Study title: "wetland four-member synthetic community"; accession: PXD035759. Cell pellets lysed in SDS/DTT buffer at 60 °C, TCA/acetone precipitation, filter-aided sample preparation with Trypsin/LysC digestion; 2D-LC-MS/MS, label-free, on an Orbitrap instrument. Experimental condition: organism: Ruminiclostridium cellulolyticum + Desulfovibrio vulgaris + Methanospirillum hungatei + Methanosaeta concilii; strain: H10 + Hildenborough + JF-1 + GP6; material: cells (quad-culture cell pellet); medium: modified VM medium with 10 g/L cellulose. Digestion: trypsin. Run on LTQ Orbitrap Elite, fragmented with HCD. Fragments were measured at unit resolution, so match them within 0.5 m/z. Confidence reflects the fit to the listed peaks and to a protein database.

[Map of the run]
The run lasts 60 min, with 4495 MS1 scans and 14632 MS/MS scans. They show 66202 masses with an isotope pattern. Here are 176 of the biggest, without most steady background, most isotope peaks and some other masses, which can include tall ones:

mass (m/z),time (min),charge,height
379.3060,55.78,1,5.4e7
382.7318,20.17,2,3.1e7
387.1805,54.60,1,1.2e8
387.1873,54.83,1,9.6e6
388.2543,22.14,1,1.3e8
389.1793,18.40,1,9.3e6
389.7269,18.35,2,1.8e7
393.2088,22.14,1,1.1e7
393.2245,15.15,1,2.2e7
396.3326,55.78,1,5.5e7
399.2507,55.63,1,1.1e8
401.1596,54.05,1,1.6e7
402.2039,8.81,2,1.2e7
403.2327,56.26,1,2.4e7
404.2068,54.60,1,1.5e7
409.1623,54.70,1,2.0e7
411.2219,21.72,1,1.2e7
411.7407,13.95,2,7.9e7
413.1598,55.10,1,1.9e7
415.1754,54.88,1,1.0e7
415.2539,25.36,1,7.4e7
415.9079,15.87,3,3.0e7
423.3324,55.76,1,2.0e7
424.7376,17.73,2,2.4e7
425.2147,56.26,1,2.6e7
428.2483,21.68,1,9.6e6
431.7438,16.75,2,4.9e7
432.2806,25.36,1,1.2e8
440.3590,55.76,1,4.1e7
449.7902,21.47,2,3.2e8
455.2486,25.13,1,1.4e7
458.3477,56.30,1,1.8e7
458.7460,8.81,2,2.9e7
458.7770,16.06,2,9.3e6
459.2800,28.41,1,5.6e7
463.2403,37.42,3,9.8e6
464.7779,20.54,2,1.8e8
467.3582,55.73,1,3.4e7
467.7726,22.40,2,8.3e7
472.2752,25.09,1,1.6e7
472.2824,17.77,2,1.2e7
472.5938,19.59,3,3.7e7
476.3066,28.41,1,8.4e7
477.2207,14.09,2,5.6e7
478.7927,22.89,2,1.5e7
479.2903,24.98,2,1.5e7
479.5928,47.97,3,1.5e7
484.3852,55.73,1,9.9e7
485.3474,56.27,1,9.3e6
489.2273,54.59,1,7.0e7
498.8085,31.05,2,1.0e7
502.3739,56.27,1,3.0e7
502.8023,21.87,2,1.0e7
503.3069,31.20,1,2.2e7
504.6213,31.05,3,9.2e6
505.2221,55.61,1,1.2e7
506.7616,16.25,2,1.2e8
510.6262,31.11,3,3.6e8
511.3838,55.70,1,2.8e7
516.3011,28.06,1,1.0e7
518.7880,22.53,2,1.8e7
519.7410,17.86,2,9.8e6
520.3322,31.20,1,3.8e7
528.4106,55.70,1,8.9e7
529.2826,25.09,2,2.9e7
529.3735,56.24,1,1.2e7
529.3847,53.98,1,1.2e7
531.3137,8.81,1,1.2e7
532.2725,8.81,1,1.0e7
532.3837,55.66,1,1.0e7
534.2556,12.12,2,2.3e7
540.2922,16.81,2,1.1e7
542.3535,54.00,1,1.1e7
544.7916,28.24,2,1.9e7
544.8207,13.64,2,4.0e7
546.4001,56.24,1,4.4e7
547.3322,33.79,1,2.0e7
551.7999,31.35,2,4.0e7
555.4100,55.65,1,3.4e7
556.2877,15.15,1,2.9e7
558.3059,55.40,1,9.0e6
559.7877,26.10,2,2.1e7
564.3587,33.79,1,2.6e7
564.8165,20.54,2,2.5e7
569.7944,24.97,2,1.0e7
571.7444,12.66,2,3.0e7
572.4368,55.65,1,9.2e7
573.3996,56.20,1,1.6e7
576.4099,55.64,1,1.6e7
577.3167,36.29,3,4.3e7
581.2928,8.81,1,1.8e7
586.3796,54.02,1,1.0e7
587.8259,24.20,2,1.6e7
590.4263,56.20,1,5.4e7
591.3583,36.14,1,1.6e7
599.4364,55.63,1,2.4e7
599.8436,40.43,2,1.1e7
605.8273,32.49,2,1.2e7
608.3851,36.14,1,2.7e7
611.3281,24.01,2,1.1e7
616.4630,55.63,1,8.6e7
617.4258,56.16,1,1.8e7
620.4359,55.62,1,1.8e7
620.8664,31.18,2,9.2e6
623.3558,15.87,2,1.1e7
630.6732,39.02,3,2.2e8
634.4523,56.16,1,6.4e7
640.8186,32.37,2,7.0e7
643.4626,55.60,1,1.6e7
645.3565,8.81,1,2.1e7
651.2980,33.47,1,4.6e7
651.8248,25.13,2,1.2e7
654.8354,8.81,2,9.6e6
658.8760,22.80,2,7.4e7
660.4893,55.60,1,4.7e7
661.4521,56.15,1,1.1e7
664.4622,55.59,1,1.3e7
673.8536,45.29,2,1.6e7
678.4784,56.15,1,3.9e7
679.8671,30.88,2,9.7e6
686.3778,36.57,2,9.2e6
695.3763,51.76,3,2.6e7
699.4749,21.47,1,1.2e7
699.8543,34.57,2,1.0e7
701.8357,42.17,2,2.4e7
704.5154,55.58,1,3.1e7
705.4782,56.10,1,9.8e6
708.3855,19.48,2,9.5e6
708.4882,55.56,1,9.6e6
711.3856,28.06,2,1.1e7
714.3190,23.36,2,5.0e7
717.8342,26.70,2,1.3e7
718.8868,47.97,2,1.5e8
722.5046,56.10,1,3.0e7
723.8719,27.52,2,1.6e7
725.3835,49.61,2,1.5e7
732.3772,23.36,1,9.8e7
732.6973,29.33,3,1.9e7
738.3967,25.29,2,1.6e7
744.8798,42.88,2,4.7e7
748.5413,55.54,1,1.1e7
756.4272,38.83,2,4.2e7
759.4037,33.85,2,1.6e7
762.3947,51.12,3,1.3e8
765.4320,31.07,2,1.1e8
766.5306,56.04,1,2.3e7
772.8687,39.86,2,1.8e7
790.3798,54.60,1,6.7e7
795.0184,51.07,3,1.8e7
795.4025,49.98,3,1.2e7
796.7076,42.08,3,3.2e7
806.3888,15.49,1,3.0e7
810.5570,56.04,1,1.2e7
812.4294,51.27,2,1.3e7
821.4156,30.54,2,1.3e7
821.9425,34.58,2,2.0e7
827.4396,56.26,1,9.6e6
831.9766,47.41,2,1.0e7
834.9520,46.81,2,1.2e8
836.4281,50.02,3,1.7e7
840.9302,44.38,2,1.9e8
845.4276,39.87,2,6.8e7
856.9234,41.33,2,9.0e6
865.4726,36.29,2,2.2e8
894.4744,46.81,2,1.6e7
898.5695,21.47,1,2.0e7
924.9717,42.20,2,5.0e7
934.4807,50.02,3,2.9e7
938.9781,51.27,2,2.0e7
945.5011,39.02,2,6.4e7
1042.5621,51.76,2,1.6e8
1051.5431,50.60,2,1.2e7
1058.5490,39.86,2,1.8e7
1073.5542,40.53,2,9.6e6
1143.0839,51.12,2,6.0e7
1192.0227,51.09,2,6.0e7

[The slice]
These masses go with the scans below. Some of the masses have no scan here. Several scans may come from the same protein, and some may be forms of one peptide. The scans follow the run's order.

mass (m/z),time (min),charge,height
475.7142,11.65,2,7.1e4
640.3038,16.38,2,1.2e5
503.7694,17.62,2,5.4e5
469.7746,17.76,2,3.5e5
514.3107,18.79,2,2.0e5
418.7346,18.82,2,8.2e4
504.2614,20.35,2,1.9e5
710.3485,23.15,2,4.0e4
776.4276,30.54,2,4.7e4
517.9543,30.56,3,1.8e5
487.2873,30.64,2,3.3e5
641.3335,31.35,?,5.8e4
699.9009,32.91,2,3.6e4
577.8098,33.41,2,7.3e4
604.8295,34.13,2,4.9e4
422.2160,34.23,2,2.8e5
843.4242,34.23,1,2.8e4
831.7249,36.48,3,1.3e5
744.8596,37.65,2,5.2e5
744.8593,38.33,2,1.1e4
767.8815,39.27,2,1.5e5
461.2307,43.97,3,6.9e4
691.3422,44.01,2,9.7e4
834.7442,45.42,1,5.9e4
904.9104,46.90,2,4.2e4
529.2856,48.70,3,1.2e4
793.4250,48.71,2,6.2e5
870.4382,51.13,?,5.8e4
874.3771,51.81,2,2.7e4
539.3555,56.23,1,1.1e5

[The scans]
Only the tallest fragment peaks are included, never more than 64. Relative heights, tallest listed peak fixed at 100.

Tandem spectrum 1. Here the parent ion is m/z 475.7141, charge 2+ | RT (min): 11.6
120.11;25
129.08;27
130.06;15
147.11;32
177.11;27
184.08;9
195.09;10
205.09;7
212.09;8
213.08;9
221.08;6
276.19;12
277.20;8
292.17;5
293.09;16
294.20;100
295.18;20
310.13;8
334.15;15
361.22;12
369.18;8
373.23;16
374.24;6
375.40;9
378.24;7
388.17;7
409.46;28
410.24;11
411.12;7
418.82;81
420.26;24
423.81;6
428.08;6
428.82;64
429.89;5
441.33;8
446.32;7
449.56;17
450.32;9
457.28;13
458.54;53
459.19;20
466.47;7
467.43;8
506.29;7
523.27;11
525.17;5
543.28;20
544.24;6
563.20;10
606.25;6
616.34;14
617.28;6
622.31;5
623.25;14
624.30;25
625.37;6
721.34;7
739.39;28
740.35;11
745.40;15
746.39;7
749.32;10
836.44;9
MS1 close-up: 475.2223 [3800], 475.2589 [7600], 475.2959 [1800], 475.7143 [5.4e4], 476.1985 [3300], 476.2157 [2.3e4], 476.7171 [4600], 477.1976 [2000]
Putative peptide: NPDTNDFK
Estimated confidence: high, 99%
Marked peaks:
  120.11 F immonium
  129.08 y1-H2O+
  147.11 y1+
  184.08 a2+
  195.09 b2-NH3+
  212.09 b2+
  276.19 y2-H2O+
  294.20 y2+
  310.13 b3-NH3+
  418.82 y7++
  428.08 b4+
  506.29 y4-NH3+
  523.27 y4+
  525.17 b5-NH3+
  606.25 y5-H2O+
  624.30 y5+
  625.37 y5+ 13C
  721.34 y6-H2O+
  739.39 y6+
  740.35 y6+ 13C
  836.44 y7+

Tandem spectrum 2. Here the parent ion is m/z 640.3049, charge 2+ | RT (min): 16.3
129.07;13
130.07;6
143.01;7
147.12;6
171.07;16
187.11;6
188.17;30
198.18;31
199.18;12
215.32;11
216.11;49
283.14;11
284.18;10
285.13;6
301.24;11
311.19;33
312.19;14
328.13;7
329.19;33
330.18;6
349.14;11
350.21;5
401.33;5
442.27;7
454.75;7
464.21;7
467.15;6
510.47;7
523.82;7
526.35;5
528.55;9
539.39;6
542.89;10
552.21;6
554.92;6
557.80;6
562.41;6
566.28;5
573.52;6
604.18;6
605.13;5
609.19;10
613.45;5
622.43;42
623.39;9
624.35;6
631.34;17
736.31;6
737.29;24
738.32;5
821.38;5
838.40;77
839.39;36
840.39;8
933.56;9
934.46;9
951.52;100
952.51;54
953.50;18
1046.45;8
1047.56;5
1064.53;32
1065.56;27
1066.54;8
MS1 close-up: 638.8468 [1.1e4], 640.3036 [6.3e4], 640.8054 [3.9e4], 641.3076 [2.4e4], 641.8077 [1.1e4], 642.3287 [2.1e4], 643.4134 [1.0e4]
Putative peptide: NTILTDGTDSDK
Estimated confidence: high, 99%
Marked peaks:
  129.07 y1-H2O+
  147.12 y1+
  188.17 a2+
  198.18 b2-H2O+
  216.11 b2+
  301.24 a3+
  311.19 b3-H2O+
  329.19 b3+
  349.14 y3+
  442.27 b4+
  464.21 y4+
  526.35 b5-NH3+
  604.18 y6-H2O+
  622.43 y6+
  623.39 y6+ 13C
  631.34 precursor-H2O++
  737.29 y7+
  738.32 y7+ 13C
  821.38 y8-NH3+
  838.40 y8+
  839.39 y8+ 13C
  951.52 y9+
  952.51 y9+ 13C
  1046.45 y10-H2O+
  1064.53 y10+
  1065.56 y10+ 13C

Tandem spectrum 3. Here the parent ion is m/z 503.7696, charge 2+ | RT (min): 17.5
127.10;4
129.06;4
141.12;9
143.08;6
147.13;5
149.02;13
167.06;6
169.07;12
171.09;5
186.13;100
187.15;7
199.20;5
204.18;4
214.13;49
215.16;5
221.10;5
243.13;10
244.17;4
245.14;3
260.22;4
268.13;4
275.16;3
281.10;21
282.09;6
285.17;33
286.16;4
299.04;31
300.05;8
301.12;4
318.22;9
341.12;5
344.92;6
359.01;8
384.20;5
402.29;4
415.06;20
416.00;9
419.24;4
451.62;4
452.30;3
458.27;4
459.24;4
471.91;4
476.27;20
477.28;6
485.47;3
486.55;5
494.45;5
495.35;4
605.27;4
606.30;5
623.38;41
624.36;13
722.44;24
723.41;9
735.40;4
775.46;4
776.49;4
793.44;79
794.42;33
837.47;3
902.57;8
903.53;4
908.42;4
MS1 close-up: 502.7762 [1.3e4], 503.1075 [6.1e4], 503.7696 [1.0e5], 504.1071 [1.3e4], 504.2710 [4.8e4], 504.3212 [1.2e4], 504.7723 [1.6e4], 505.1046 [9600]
Putative peptide: NVAVFGTNGK
Estimated confidence: high, 99%
Marked peaks:
  147.13 y1+
  186.13 a2+
  204.18 y2+
  214.13 b2+
  268.13 b3-NH3+
  285.17 b3+
  318.22 y3+
  384.20 b4+
  419.24 y4+
  458.27 y5-H2O+
  476.27 y5+
  477.28 y5+ 13C
  605.27 y6-H2O+
  606.30 y6-NH3+
  623.38 y6+
  624.36 y6+ 13C
  722.44 y7+
  723.41 y7+ 13C
  776.49 y8-NH3+
  793.44 y8+
  794.42 y8+ 13C

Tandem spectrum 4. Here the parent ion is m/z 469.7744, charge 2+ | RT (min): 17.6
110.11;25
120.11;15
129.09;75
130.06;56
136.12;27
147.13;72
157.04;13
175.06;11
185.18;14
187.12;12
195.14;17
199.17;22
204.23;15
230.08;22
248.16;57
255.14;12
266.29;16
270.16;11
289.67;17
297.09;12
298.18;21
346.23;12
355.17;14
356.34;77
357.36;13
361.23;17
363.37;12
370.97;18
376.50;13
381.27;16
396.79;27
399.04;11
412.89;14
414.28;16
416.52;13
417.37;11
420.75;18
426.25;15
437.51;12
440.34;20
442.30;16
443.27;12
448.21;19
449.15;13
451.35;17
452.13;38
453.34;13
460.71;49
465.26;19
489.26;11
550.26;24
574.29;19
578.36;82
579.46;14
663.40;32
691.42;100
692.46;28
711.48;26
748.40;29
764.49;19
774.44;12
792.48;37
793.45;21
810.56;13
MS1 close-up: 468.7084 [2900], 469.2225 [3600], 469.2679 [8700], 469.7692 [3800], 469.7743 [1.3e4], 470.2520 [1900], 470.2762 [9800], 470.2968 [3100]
Putative peptide: no confident match

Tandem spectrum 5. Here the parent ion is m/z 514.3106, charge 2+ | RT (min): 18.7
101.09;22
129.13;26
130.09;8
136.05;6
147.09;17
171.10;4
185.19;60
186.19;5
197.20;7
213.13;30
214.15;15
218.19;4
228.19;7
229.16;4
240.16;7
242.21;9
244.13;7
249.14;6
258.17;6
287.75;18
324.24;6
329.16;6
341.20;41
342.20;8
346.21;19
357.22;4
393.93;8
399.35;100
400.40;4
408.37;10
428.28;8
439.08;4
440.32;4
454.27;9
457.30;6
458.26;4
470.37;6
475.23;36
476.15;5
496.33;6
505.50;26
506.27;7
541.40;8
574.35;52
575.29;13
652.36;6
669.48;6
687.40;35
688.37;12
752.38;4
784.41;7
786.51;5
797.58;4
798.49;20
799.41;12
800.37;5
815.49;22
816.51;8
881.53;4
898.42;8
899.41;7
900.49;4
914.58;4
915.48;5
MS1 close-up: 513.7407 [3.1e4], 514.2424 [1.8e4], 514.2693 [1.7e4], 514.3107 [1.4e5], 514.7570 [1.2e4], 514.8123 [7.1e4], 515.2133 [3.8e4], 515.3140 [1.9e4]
Putative peptide: LVQIVEKAQ
Estimated confidence: high, 99%
Marked peaks:
  129.13 y1-H2O+
  147.09 y1+
  185.19 a2+
  213.13 b2+
  218.19 y2+
  287.75 y5++
  324.24 b3-NH3+
  329.16 y3-NH3+
  341.20 b3+
  346.21 y3+
  399.35 y7-H2O++
  408.37 y7++
  454.27 b4+
  457.30 y4-H2O+
  475.23 y4+
  476.15 y4+ 13C
  505.50 precursor-H2O++
  574.35 y5+
  575.29 y5+ 13C
  669.48 y6-H2O+
  687.40 y6+
  688.37 y6+ 13C
  798.49 y7-NH3+
  799.41 y7-NH3+ 13C
  815.49 y7+
  816.51 y7+ 13C
  881.53 b8+
  914.58 y8+

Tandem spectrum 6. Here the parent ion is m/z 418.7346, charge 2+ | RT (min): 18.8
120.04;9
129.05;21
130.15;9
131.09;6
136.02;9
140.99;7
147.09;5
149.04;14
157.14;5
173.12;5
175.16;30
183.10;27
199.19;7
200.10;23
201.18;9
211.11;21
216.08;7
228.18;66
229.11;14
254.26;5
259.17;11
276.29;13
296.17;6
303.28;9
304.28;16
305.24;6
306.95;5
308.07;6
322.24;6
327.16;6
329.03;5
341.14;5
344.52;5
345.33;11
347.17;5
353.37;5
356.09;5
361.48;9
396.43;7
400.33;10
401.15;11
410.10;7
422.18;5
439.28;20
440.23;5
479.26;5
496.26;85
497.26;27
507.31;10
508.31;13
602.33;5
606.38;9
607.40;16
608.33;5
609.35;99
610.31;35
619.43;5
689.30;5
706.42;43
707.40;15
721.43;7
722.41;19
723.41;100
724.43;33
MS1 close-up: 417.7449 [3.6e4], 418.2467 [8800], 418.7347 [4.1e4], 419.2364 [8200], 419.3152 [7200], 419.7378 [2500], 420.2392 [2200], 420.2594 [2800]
Putative peptide: INLGYTR
Estimated confidence: high, 99%
Marked peaks:
  136.02 Y immonium
  157.14 y1-H2O+
  175.16 y1+
  200.10 a2+
  211.11 b2-NH3+
  228.18 b2+
  259.17 y2-NH3+
  276.29 y2+
  422.18 y3-NH3+
  439.28 y3+
  440.23 y3+ 13C
  479.26 y4-NH3+
  496.26 y4+
  497.26 y4+ 13C
  609.35 y5+
  610.31 y5+ 13C
  706.42 y6-NH3+
  707.40 y6-NH3+ 13C
  723.41 y6+
  724.43 y6+ 13C

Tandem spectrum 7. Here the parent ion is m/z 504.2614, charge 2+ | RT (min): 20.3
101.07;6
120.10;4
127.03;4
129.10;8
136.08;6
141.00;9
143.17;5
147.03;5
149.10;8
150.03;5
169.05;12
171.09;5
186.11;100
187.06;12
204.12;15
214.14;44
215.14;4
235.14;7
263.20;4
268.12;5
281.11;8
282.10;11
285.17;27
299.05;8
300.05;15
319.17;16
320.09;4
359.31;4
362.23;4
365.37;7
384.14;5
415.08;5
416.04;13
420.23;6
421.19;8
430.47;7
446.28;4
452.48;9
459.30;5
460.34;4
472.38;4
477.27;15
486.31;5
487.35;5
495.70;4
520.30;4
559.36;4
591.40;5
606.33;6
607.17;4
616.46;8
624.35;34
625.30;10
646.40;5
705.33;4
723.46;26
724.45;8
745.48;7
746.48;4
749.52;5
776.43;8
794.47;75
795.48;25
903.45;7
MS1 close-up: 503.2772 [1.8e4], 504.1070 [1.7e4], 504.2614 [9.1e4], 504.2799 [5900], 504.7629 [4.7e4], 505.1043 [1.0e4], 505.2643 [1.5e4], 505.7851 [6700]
Against scan 3, the neutral mass is about 0.98 Da heavier. Recurring here: that scan's b2+, b3+, y1+ and y2+.
Putative peptide: NVAVFGTN[+0.9840]GK
Estimated confidence: high, 99%
Marked peaks:
  120.10 F immonium
  129.10 y1-H2O+
  147.03 y1+
  186.11 a2+
  204.12 y2+
  214.14 b2+
  268.12 b3-NH3+
  285.17 b3+
  319.17 y3+
  362.23 y7++
  420.23 y4+
  459.30 y5-H2O+
  477.27 y5+
  606.33 y6-H2O+
  624.35 y6+
  625.30 y6+ 13C
  705.33 y7-H2O+
  723.46 y7+
  724.45 y7+ 13C
  776.43 y8-H2O+ or a8+
  794.47 y8+
  795.48 y8+ 13C

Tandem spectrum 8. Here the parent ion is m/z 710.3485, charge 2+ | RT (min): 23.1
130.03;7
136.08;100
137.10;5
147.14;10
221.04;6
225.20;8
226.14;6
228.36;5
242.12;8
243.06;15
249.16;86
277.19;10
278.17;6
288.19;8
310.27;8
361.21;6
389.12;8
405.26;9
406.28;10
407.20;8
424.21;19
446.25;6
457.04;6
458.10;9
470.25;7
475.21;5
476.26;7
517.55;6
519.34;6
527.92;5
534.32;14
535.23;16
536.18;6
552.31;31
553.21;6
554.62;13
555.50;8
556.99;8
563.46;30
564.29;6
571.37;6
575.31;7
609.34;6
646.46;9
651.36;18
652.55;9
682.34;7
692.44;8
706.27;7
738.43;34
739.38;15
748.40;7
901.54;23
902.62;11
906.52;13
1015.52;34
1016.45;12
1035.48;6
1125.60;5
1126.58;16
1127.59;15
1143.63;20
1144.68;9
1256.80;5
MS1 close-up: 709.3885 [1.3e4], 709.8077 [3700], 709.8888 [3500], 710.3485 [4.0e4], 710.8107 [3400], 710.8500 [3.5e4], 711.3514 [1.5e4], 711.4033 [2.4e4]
Putative peptide: YIQNYSVQNYK
Estimated confidence: high, 99%
Marked peaks:
  130.03 y1-NH3+
  147.14 y1+
  249.16 a2+
  277.19 b2+
  310.27 y2+
  405.26 b3+
  406.28 y3-H2O+
  424.21 y3+
  519.34 b4+
  534.32 y4-H2O+
  535.23 y4-NH3+
  536.18 y4-NH3+ 13C
  552.31 y4+
  553.21 y4+ 13C
  563.46 y9-H2O++
  651.36 y5+
  652.55 y5+ 13C
  682.34 b5+
  738.43 y6+
  739.38 y6+ 13C
  901.54 y7+
  902.62 y7+ 13C
  1015.52 y8+
  1016.45 y8+ 13C
  1125.60 y9-H2O+
  1126.58 y9-NH3+
  1143.63 y9+
  1144.68 y9+ 13C
  1256.80 y10+

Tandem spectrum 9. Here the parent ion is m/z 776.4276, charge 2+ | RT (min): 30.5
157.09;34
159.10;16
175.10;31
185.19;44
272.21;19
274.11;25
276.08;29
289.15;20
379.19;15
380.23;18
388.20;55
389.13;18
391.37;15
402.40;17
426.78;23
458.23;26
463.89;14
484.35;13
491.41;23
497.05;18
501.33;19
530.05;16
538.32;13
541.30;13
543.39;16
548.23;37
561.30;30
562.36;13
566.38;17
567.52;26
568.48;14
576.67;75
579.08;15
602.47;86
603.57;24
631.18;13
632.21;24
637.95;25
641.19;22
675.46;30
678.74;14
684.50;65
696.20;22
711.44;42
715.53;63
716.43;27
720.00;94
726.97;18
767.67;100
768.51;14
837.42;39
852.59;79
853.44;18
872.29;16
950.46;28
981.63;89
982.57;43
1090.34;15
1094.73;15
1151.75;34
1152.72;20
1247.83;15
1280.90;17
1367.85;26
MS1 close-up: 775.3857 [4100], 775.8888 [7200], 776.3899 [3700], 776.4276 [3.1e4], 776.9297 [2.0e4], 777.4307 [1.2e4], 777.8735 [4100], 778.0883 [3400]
Putative peptide: LASEGIEHLTIVNR
Estimated confidence: high, 99%
Marked peaks:
  157.09 a2+ or y1-H2O+
  175.10 y1+
  185.19 b2+
  272.21 b3+
  289.15 y2+
  388.20 y3+
  389.13 y3+ 13C
  426.78 y7++
  458.23 b5+
  484.35 y4-NH3+
  491.41 y8++
  501.33 y4+
  543.39 a6+
  548.23 y9++
  567.52 y10-H2O++
  576.67 y10++
  602.47 y5+
  603.57 y5+ 13C
  641.19 y11++
  684.50 y12++
  715.53 y6+
  716.43 y6+ 13C
  720.00 y13++
  767.67 precursor-H2O++
  837.42 b8+
  852.59 y7+
  853.44 y7+ 13C
  950.46 b9+
  981.63 y8+
  982.57 y8+ 13C
  1094.73 y9+
  1151.75 y10+
  1152.72 y10+ 13C
  1280.90 y11+
  1367.85 y12+

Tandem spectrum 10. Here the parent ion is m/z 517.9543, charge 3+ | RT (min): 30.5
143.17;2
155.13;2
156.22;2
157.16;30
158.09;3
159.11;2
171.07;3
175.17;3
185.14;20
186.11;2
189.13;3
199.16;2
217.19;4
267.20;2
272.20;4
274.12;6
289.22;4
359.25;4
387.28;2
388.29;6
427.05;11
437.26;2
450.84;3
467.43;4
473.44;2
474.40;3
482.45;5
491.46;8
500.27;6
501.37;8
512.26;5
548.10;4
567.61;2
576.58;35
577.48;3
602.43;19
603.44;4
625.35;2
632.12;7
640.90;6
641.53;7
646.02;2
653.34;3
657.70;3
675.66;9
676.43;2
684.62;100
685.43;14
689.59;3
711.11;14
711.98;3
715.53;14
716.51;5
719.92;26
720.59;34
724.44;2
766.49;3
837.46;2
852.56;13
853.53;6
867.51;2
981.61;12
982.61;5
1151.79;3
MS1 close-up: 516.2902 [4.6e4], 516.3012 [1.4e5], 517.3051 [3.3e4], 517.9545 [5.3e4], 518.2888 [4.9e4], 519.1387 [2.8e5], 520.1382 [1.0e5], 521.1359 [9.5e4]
The same neutral mass as scan 9, at another charge and at about the same time. Recurring here: that scan's y8+, y8++, y9++, y10+, y10++, y11++, y12++ and y13++.
Putative peptide: LASEGIEHLTIVNR
Estimated confidence: high, 99%
Marked peaks:
  157.16 a2+ or y1-H2O+
  175.17 y1+
  185.14 b2+
  289.22 y2+
  388.29 y3+
  427.05 y7++
  491.46 y8++
  501.37 y4+
  548.10 y9++
  576.58 y10++
  602.43 y5+
  603.44 y5+ 13C
  640.90 y11++
  675.66 y12-H2O++
  684.62 y12++
  689.59 b13++
  711.11 y13-H2O++
  715.53 y6+
  716.51 y6+ 13C
  719.92 y13++
  837.46 b8+
  852.56 y7+
  853.53 y7+ 13C
  981.61 y8+
  982.61 y8+ 13C
  1151.79 y10+

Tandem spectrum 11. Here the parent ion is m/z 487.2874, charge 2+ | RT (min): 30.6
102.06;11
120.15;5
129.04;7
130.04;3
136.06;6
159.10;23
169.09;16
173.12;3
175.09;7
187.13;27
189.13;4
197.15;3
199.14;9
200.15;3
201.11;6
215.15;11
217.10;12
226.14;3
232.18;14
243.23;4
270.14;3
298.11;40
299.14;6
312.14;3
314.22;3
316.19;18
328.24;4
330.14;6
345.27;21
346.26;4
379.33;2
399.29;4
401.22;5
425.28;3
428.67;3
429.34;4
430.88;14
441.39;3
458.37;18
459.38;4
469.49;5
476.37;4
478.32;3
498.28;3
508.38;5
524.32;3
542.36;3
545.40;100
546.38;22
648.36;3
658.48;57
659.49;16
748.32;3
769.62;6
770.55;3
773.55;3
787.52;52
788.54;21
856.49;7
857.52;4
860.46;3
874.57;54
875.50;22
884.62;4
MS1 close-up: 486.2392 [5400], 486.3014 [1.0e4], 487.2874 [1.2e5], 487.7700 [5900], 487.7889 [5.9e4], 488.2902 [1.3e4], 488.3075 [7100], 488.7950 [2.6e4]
Putative peptide: VSEISILGR
Estimated confidence: high, 99%
Marked peaks:
  159.10 a2+
  169.09 b2-H2O+
  175.09 y1+
  187.13 b2+
  215.15 y2-NH3+
  232.18 y2+
  298.11 b3-H2O+
  316.19 b3+
  328.24 y3-NH3+
  345.27 y3+
  429.34 b4+
  441.39 y4-NH3+
  458.37 y4+
  459.38 y4+ 13C
  478.32 precursor-H2O++
  498.28 b5-H2O+
  545.40 y5+
  546.38 y5+ 13C
  658.48 y6+
  659.49 y6+ 13C
  787.52 y7+
  788.54 y7+ 13C
  856.49 y8-H2O+
  874.57 y8+
  875.50 y8+ 13C

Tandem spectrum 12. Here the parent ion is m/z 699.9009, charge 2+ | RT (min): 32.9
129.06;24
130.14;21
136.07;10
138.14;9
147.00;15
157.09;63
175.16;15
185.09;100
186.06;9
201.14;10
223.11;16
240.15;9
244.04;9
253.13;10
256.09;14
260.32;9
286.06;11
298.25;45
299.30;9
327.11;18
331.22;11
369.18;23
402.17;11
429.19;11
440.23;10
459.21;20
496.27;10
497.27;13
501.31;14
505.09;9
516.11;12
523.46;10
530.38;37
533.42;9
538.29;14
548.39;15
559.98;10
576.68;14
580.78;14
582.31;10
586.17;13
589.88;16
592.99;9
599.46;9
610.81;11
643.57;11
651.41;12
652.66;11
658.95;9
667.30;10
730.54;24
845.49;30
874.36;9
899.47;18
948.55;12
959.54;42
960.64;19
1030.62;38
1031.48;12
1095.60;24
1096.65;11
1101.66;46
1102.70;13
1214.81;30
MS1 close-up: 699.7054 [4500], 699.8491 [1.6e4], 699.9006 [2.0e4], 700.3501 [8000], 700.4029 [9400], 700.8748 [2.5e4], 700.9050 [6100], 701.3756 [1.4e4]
Putative peptide: AIIAANDSLAGAAIK
Estimated confidence: high, 99%
Marked peaks:
  129.06 y1-H2O+
  147.00 y1+
  157.09 a2+
  185.09 b2+
  260.32 y2+
  298.25 b3+
  331.22 y3+
  369.18 b4+
  402.17 y4+
  440.23 b5+
  459.21 y5+
  530.38 y6+
  643.57 y7+
  651.41 b7-H2O+
  730.54 y8+
  845.49 y9+
  959.54 y10+
  960.64 y10+ 13C
  1030.62 y11+
  1031.48 y11+ 13C
  1101.66 y12+
  1102.70 y12+ 13C
  1214.81 y13+

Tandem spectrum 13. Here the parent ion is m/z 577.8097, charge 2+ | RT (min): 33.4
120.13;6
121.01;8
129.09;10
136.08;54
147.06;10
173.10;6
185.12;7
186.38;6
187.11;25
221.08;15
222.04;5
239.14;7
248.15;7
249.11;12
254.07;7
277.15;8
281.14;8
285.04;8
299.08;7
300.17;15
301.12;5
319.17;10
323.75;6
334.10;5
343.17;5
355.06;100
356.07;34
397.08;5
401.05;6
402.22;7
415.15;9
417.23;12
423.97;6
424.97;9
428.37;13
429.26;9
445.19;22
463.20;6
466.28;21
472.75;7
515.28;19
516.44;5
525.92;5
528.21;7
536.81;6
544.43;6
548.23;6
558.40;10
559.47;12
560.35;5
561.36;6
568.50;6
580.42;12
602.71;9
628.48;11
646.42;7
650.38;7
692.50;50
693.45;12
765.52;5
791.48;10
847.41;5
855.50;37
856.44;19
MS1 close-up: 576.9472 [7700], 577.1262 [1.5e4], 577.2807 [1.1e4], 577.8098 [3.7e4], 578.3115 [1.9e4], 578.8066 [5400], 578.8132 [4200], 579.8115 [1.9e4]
Putative peptide: EGLYLIM[+15.9949]ATK
Estimated confidence: high, 99%
Marked peaks:
  129.09 y1-H2O+
  136.08 Y immonium
  147.06 y1+
  187.11 b2+
  248.15 y2+
  300.17 b3+
  319.17 y3+
  428.37 y7++
  445.19 b4-H2O+
  463.20 b4+
  466.28 y4+
  558.40 b5-H2O+
  561.36 y5-H2O+
  692.50 y6+
  693.45 y6+ 13C
  855.50 y7+
  856.44 y7+ 13C

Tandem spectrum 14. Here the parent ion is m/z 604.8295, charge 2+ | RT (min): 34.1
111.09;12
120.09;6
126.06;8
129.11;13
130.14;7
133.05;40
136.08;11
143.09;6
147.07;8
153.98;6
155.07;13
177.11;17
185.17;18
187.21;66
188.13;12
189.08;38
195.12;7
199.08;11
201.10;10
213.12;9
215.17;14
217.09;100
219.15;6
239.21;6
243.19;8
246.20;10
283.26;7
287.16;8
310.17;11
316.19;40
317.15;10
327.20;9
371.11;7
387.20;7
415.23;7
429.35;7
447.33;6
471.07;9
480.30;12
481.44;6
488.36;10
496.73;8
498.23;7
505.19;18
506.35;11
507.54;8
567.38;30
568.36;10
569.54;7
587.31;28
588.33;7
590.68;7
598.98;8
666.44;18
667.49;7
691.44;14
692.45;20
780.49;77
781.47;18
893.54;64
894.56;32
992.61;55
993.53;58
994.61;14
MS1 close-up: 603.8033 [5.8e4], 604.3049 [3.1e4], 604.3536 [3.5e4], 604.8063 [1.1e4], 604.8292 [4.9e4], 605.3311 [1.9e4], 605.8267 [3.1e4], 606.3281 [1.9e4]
Putative peptide: SEVINVSGLYK
Estimated confidence: high, 99%
Marked peaks:
  129.11 y1-H2O+
  136.08 Y immonium
  147.07 y1+
  189.08 a2+
  199.08 b2-H2O+
  217.09 b2+
  310.17 y2+
  316.19 b3+
  429.35 b4+
  447.33 y8++
  480.30 y4+
  496.73 y9++
  567.38 y5+
  568.36 y5+ 13C
  666.44 y6+
  667.49 y6+ 13C
  780.49 y7+
  781.47 y7+ 13C
  893.54 y8+
  894.56 y8+ 13C
  992.61 y9+

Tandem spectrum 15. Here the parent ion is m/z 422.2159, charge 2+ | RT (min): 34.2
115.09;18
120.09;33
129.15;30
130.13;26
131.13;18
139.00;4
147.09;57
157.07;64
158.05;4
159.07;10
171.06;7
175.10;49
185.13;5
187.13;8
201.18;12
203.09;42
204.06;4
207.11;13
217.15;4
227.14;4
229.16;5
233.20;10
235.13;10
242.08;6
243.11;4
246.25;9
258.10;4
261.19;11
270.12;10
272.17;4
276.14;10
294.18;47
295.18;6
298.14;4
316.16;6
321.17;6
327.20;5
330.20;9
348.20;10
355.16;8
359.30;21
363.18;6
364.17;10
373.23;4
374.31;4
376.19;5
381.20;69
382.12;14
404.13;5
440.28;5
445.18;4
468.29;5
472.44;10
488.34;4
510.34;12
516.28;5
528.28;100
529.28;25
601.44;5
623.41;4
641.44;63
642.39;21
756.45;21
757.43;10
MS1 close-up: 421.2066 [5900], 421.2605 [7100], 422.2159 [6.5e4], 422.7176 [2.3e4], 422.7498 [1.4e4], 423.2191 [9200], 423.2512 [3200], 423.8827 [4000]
Putative peptide: SDIFSFK
Estimated confidence: high, 99%
Marked peaks:
  120.09 F immonium
  129.15 y1-H2O+
  147.09 y1+
  175.10 a2+
  185.13 b2-H2O+
  203.09 b2+
  276.14 y2-H2O+
  294.18 y2+
  298.14 b3-H2O+
  316.16 b3+
  321.17 y5++
  363.18 y3-H2O+
  364.17 y3-NH3+
  381.20 y3+
  382.12 y3+ 13C
  445.18 b4-H2O+
  528.28 y4+
  529.28 y4+ 13C
  623.41 y5-H2O+
  641.44 y5+
  642.39 y5+ 13C
  756.45 y6+
  757.43 y6+ 13C

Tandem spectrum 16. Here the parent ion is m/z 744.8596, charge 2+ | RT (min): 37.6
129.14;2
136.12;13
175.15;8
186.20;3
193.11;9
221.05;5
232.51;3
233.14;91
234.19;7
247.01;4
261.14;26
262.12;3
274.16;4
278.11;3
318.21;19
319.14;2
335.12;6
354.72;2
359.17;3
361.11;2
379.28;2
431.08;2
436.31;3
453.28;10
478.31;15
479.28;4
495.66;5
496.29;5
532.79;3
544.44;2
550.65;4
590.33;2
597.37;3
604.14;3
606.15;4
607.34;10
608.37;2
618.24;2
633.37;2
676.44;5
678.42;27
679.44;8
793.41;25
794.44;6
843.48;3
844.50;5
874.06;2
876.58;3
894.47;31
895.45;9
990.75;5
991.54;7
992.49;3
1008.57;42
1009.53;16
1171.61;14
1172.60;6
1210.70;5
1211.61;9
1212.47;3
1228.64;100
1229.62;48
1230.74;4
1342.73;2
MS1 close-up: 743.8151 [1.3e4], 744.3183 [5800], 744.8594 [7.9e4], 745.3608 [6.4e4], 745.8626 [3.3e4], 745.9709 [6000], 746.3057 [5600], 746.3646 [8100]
Putative peptide: FIGYNTDAEGFVR
Estimated confidence: high, 99%
Marked peaks:
  136.12 Y immonium
  175.15 y1+
  233.14 a2+
  261.14 b2+
  274.16 y2+
  318.21 b3+
  453.28 a4+
  478.31 y4+
  479.28 y4+ 13C
  590.33 y5-NH3+
  607.34 y5+
  608.37 y5+ 13C
  678.42 y6+
  793.41 y7+
  876.58 y8-H2O+
  894.47 y8+
  895.45 y8+ 13C
  991.54 y9-NH3+
  992.49 y9-NH3+ 13C
  1008.57 y9+
  1009.53 y9+ 13C
  1171.61 y10+
  1172.60 y10+ 13C
  1210.70 y11-H2O+
  1211.61 y11-NH3+
  1212.47 y11-NH3+ 13C
  1228.64 y11+
  1229.62 y11+ 13C

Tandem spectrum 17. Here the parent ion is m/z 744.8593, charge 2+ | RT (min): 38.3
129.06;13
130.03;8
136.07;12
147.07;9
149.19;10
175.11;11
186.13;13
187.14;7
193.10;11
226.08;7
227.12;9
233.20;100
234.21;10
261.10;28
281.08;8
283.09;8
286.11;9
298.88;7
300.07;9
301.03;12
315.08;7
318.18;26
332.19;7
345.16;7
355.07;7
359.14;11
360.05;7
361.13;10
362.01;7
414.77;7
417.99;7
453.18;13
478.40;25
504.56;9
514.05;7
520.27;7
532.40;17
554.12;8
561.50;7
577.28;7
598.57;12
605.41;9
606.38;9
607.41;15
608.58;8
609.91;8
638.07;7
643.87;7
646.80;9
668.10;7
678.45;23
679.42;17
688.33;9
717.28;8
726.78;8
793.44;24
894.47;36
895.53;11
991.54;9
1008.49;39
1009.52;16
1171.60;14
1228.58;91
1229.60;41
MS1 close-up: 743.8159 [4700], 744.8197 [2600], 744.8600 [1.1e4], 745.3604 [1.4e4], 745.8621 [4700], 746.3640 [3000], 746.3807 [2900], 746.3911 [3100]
The same precursor as scan 16. The peaks in common include that scan's y4+, y5+, y6+, y7+, y8+, y9+, y10+ and y11+.
Putative peptide: FIGYNTDAEGFVR
Estimated confidence: high, 99%
Marked peaks:
  136.07 Y immonium
  175.11 y1+
  233.20 a2+
  261.10 b2+
  318.18 b3+
  478.40 y4+
  577.28 b5-H2O+
  607.41 y5+
  678.45 y6+
  793.44 y7+
  894.47 y8+
  895.53 y8+ 13C
  991.54 y9-NH3+
  1008.49 y9+
  1009.52 y9+ 13C
  1171.60 y10+
  1228.58 y11+
  1229.60 y11+ 13C

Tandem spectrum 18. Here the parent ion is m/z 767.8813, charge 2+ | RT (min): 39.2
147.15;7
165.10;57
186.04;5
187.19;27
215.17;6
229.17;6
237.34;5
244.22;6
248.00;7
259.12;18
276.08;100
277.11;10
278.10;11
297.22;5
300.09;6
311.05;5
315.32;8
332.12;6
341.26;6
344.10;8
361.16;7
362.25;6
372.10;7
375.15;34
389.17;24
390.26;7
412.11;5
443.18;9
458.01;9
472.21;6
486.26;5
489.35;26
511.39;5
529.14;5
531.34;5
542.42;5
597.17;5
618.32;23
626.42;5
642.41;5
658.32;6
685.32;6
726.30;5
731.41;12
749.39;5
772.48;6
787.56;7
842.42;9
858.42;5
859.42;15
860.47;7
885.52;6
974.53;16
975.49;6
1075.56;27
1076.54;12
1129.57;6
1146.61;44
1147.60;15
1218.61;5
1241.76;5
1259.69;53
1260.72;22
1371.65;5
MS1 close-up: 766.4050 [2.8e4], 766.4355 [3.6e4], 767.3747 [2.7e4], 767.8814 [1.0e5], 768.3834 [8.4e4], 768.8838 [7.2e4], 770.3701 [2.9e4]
Putative peptide: FQLATN[+0.9840]QLENPMK
Estimated confidence: medium, 75%
Not ruled out: FQLATNQ[+0.9840]LENPMK - very low, 25%
Too few site-determining ions to place the modification firmly.
Marked peaks (top candidate):
  147.15 y1+
  259.12 b2-NH3+
  276.08 b2+
  278.10 y2+
  361.16 a3+
  372.10 b3-NH3+
  375.15 y3+
  389.17 b3+
  390.26 b3+ 13C
  443.18 b4-NH3+
  472.21 y4-NH3+
  489.35 y4+
  618.32 y5+
  658.32 b6-H2O+
  731.41 y6+
  842.42 y7-NH3+
  859.42 y7+
  860.47 y7+ 13C
  974.53 y8+
  975.49 y8+ 13C
  1075.56 y9+
  1076.54 y9+ 13C
  1129.57 y10-NH3+
  1146.61 y10+
  1147.60 y10+ 13C
  1241.76 y11-H2O+
  1259.69 y11+
  1260.72 y11+ 13C
  1371.65 b12-NH3+

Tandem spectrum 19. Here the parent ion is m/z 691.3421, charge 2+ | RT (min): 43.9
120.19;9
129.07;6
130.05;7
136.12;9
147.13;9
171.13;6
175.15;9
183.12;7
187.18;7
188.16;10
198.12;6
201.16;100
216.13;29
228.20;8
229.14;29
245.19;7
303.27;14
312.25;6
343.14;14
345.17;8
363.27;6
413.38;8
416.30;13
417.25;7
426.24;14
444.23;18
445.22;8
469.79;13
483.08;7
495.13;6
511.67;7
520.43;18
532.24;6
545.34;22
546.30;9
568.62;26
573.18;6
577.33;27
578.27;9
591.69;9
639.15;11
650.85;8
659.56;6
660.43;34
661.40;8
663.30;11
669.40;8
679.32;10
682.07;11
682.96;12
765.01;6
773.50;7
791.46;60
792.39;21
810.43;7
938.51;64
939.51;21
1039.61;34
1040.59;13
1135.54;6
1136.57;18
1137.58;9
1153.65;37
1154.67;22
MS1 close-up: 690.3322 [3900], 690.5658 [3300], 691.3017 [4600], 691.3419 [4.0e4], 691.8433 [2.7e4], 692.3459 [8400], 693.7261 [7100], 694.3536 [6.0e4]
Putative peptide: DINTFMDELRK
Estimated confidence: high, 99%
Marked peaks:
  120.19 F immonium
  129.07 y1-H2O+
  130.05 y1-NH3+
  147.13 y1+
  201.16 a2+
  229.14 b2+
  303.27 y2+
  343.14 b3+
  416.30 y3+
  426.24 b4-H2O+
  444.23 b4+
  469.79 y7++
  520.43 y8++
  545.34 y4+
  546.30 y4+ 13C
  573.18 b5-H2O+
  577.33 y9++
  660.43 y5+
  661.40 y5+ 13C
  773.50 y6-H2O+
  791.46 y6+
  792.39 y6+ 13C
  938.51 y7+
  939.51 y7+ 13C
  1039.61 y8+
  1040.59 y8+ 13C
  1135.54 y9-H2O+
  1136.57 y9-NH3+
  1137.58 y9-NH3+ 13C
  1153.65 y9+
  1154.67 y9+ 13C

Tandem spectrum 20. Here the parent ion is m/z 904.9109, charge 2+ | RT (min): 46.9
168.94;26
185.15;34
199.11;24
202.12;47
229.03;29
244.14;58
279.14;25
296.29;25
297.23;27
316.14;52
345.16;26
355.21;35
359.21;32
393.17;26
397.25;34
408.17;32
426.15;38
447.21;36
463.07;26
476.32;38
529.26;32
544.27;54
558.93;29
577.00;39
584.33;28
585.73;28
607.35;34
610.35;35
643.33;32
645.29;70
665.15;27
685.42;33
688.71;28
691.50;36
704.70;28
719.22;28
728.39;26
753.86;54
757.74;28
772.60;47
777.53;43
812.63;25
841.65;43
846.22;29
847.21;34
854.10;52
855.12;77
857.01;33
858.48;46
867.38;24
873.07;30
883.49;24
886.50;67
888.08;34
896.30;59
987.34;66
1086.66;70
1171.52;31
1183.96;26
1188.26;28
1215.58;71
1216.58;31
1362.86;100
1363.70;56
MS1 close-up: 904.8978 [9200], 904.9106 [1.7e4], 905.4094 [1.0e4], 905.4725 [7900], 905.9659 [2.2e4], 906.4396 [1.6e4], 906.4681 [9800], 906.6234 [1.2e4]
Putative peptide: SNNMFEVENVTFSYK
Estimated confidence: high, 99%
Marked peaks:
  202.12 b2+
  316.14 b3+
  397.25 y3+
  447.21 b4+
  544.27 y4+
  645.29 y5+
  858.48 y7+
  896.30 precursor-H2O++
  987.34 y8+
  1086.66 y9+
  1215.58 y10+
  1216.58 y10+ 13C
  1362.86 y11+
  1363.70 y11+ 13C

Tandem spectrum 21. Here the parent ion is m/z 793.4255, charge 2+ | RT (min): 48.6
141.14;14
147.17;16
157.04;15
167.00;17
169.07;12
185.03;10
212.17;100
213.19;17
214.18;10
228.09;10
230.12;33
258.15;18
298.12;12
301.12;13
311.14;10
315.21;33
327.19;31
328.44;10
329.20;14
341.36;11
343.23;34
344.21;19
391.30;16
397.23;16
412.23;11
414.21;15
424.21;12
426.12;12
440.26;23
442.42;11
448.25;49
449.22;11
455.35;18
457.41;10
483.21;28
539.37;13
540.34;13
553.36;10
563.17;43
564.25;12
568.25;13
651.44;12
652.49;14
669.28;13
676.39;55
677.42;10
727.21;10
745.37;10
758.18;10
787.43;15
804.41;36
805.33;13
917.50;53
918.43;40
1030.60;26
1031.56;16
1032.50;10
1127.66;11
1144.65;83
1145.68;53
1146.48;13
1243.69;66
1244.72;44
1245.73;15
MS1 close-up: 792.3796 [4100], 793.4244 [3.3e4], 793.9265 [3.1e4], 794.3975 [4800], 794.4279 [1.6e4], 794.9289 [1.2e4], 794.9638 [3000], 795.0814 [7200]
Putative peptide: GTAIVNLLQLDGDEK
Estimated confidence: high, 99%
Marked peaks:
  141.14 b2-H2O+
  147.17 y1+
  212.17 b3-H2O+
  230.12 b3+
  258.15 y2-H2O+
  315.21 a4+
  343.23 b4+
  391.30 y3+
  424.21 b5-H2O+
  442.42 b5+
  448.25 y4+
  449.22 y4+ 13C
  539.37 b6-NH3+
  563.17 y5+
  564.25 y5+ 13C
  651.44 b7-H2O+
  652.49 b7-NH3+
  676.39 y6+
  677.42 y6+ 13C
  787.43 y7-NH3+
  804.41 y7+
  805.33 y7+ 13C
  917.50 y8+
  1030.60 y9+
  1031.56 y9+ 13C
  1144.65 y10+
  1145.68 y10+ 13C
  1243.69 y11+
  1244.72 y11+ 13C

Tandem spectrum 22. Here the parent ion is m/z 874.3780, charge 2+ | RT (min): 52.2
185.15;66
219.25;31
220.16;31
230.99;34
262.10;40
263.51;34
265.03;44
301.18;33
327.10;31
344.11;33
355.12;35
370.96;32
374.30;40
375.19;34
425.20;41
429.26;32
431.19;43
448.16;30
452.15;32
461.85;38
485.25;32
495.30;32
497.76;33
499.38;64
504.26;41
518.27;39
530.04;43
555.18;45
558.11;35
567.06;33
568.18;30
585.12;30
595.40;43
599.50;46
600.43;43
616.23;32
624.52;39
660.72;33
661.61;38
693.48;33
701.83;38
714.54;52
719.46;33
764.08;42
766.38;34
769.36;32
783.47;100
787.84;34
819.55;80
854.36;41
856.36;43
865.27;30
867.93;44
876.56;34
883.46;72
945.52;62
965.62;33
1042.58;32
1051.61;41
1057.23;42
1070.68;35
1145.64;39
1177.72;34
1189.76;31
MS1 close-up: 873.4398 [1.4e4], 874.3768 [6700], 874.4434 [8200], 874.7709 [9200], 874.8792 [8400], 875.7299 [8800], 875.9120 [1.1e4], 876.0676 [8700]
Putative peptide: not identified

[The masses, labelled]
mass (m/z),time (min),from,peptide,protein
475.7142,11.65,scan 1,NPDTNDFK,Flavodoxin/nitric oxide synthase (B8I6A7)
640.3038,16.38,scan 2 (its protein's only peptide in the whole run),NTILTDGTDSDK,DNA mismatch repair protein MutS domain protein (B8I632) (rests on one peptide)
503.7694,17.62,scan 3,NVAVFGTNGK,Flavodoxin/nitric oxide synthase (B8I6A7)
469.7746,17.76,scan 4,unlabelled,-
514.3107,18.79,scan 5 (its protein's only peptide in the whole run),LVQIVEKAQ,rpsQ (rests on one peptide)
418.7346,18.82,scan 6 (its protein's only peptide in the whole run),INLGYTR,"Efflux transporter, RND family, MFP subunit (Q72G03) (rests on one peptide)"
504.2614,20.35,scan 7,NVAVFGTN[+0.9840]GK,Flavodoxin/nitric oxide synthase (B8I6A7)
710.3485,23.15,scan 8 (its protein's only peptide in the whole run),YIQNYSVQNYK,PP-loop domain protein (B8I0Z1) (rests on one peptide)
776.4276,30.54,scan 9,LASEGIEHLTIVNR,aroE
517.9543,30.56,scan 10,LASEGIEHLTIVNR,aroE
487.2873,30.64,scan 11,VSEISILGR,gyrA
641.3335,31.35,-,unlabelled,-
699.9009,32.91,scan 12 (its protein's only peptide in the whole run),AIIAANDSLAGAAIK,Periplasmic sugar-binding protein (B8I3W5) (rests on one peptide)
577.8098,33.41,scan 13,EGLYLIM[+15.9949]ATK,gyrA
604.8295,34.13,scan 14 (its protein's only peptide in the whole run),SEVINVSGLYK,Uncharacterized protein (B8I250) (rests on one peptide)
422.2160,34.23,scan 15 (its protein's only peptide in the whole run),SDIFSFK,Ig domain protein group 2 domain protein (B8I6X4) (rests on one peptide)
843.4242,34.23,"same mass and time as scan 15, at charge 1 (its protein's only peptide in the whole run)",SDIFSFK,Ig domain protein group 2 domain protein (B8I6X4) (rests on one peptide)
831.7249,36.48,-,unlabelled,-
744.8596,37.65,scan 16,FIGYNTDAEGFVR,aroE
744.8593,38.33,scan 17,FIGYNTDAEGFVR,aroE
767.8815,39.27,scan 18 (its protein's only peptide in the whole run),FQLATN[+0.9840]QLENPMK (site uncertain),rpmC (rests on one peptide)
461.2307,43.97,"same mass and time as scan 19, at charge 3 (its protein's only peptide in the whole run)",DINTFMDELRK,nrdR (rests on one peptide)
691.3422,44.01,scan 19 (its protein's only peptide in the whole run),DINTFMDELRK,nrdR (rests on one peptide)
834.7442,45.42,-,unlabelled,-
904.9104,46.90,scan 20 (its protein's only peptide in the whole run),SNNMFEVENVTFSYK,ABC transporter related (B8I810) (rests on one peptide)
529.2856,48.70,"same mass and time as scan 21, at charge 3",GTAIVNLLQLDGDEK,gyrA
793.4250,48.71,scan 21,GTAIVNLLQLDGDEK,gyrA
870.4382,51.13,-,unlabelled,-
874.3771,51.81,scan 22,unlabelled,-
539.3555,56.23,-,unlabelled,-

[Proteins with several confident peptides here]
- Scans 1, 3 and 7: 2 peptides of Flavodoxin/nitric oxide synthase (Ccel_2544, B8I6A7). These scans cover residues 75-84 and 124-131 of its 146 residues.
- Scans 9, 10, 16 and 17: 2 peptides of Shikimate dehydrogenase (NADP(+)) (aroE, B8I7B9). These scans cover residues 105-117 and 148-161 of its 294 residues.
- Scans 11, 13 and 21: 3 peptides of DNA gyrase subunit A (gyrA, B8I2A6). These scans cover residues 589-603, 615-624 and 782-790 of its 840 residues.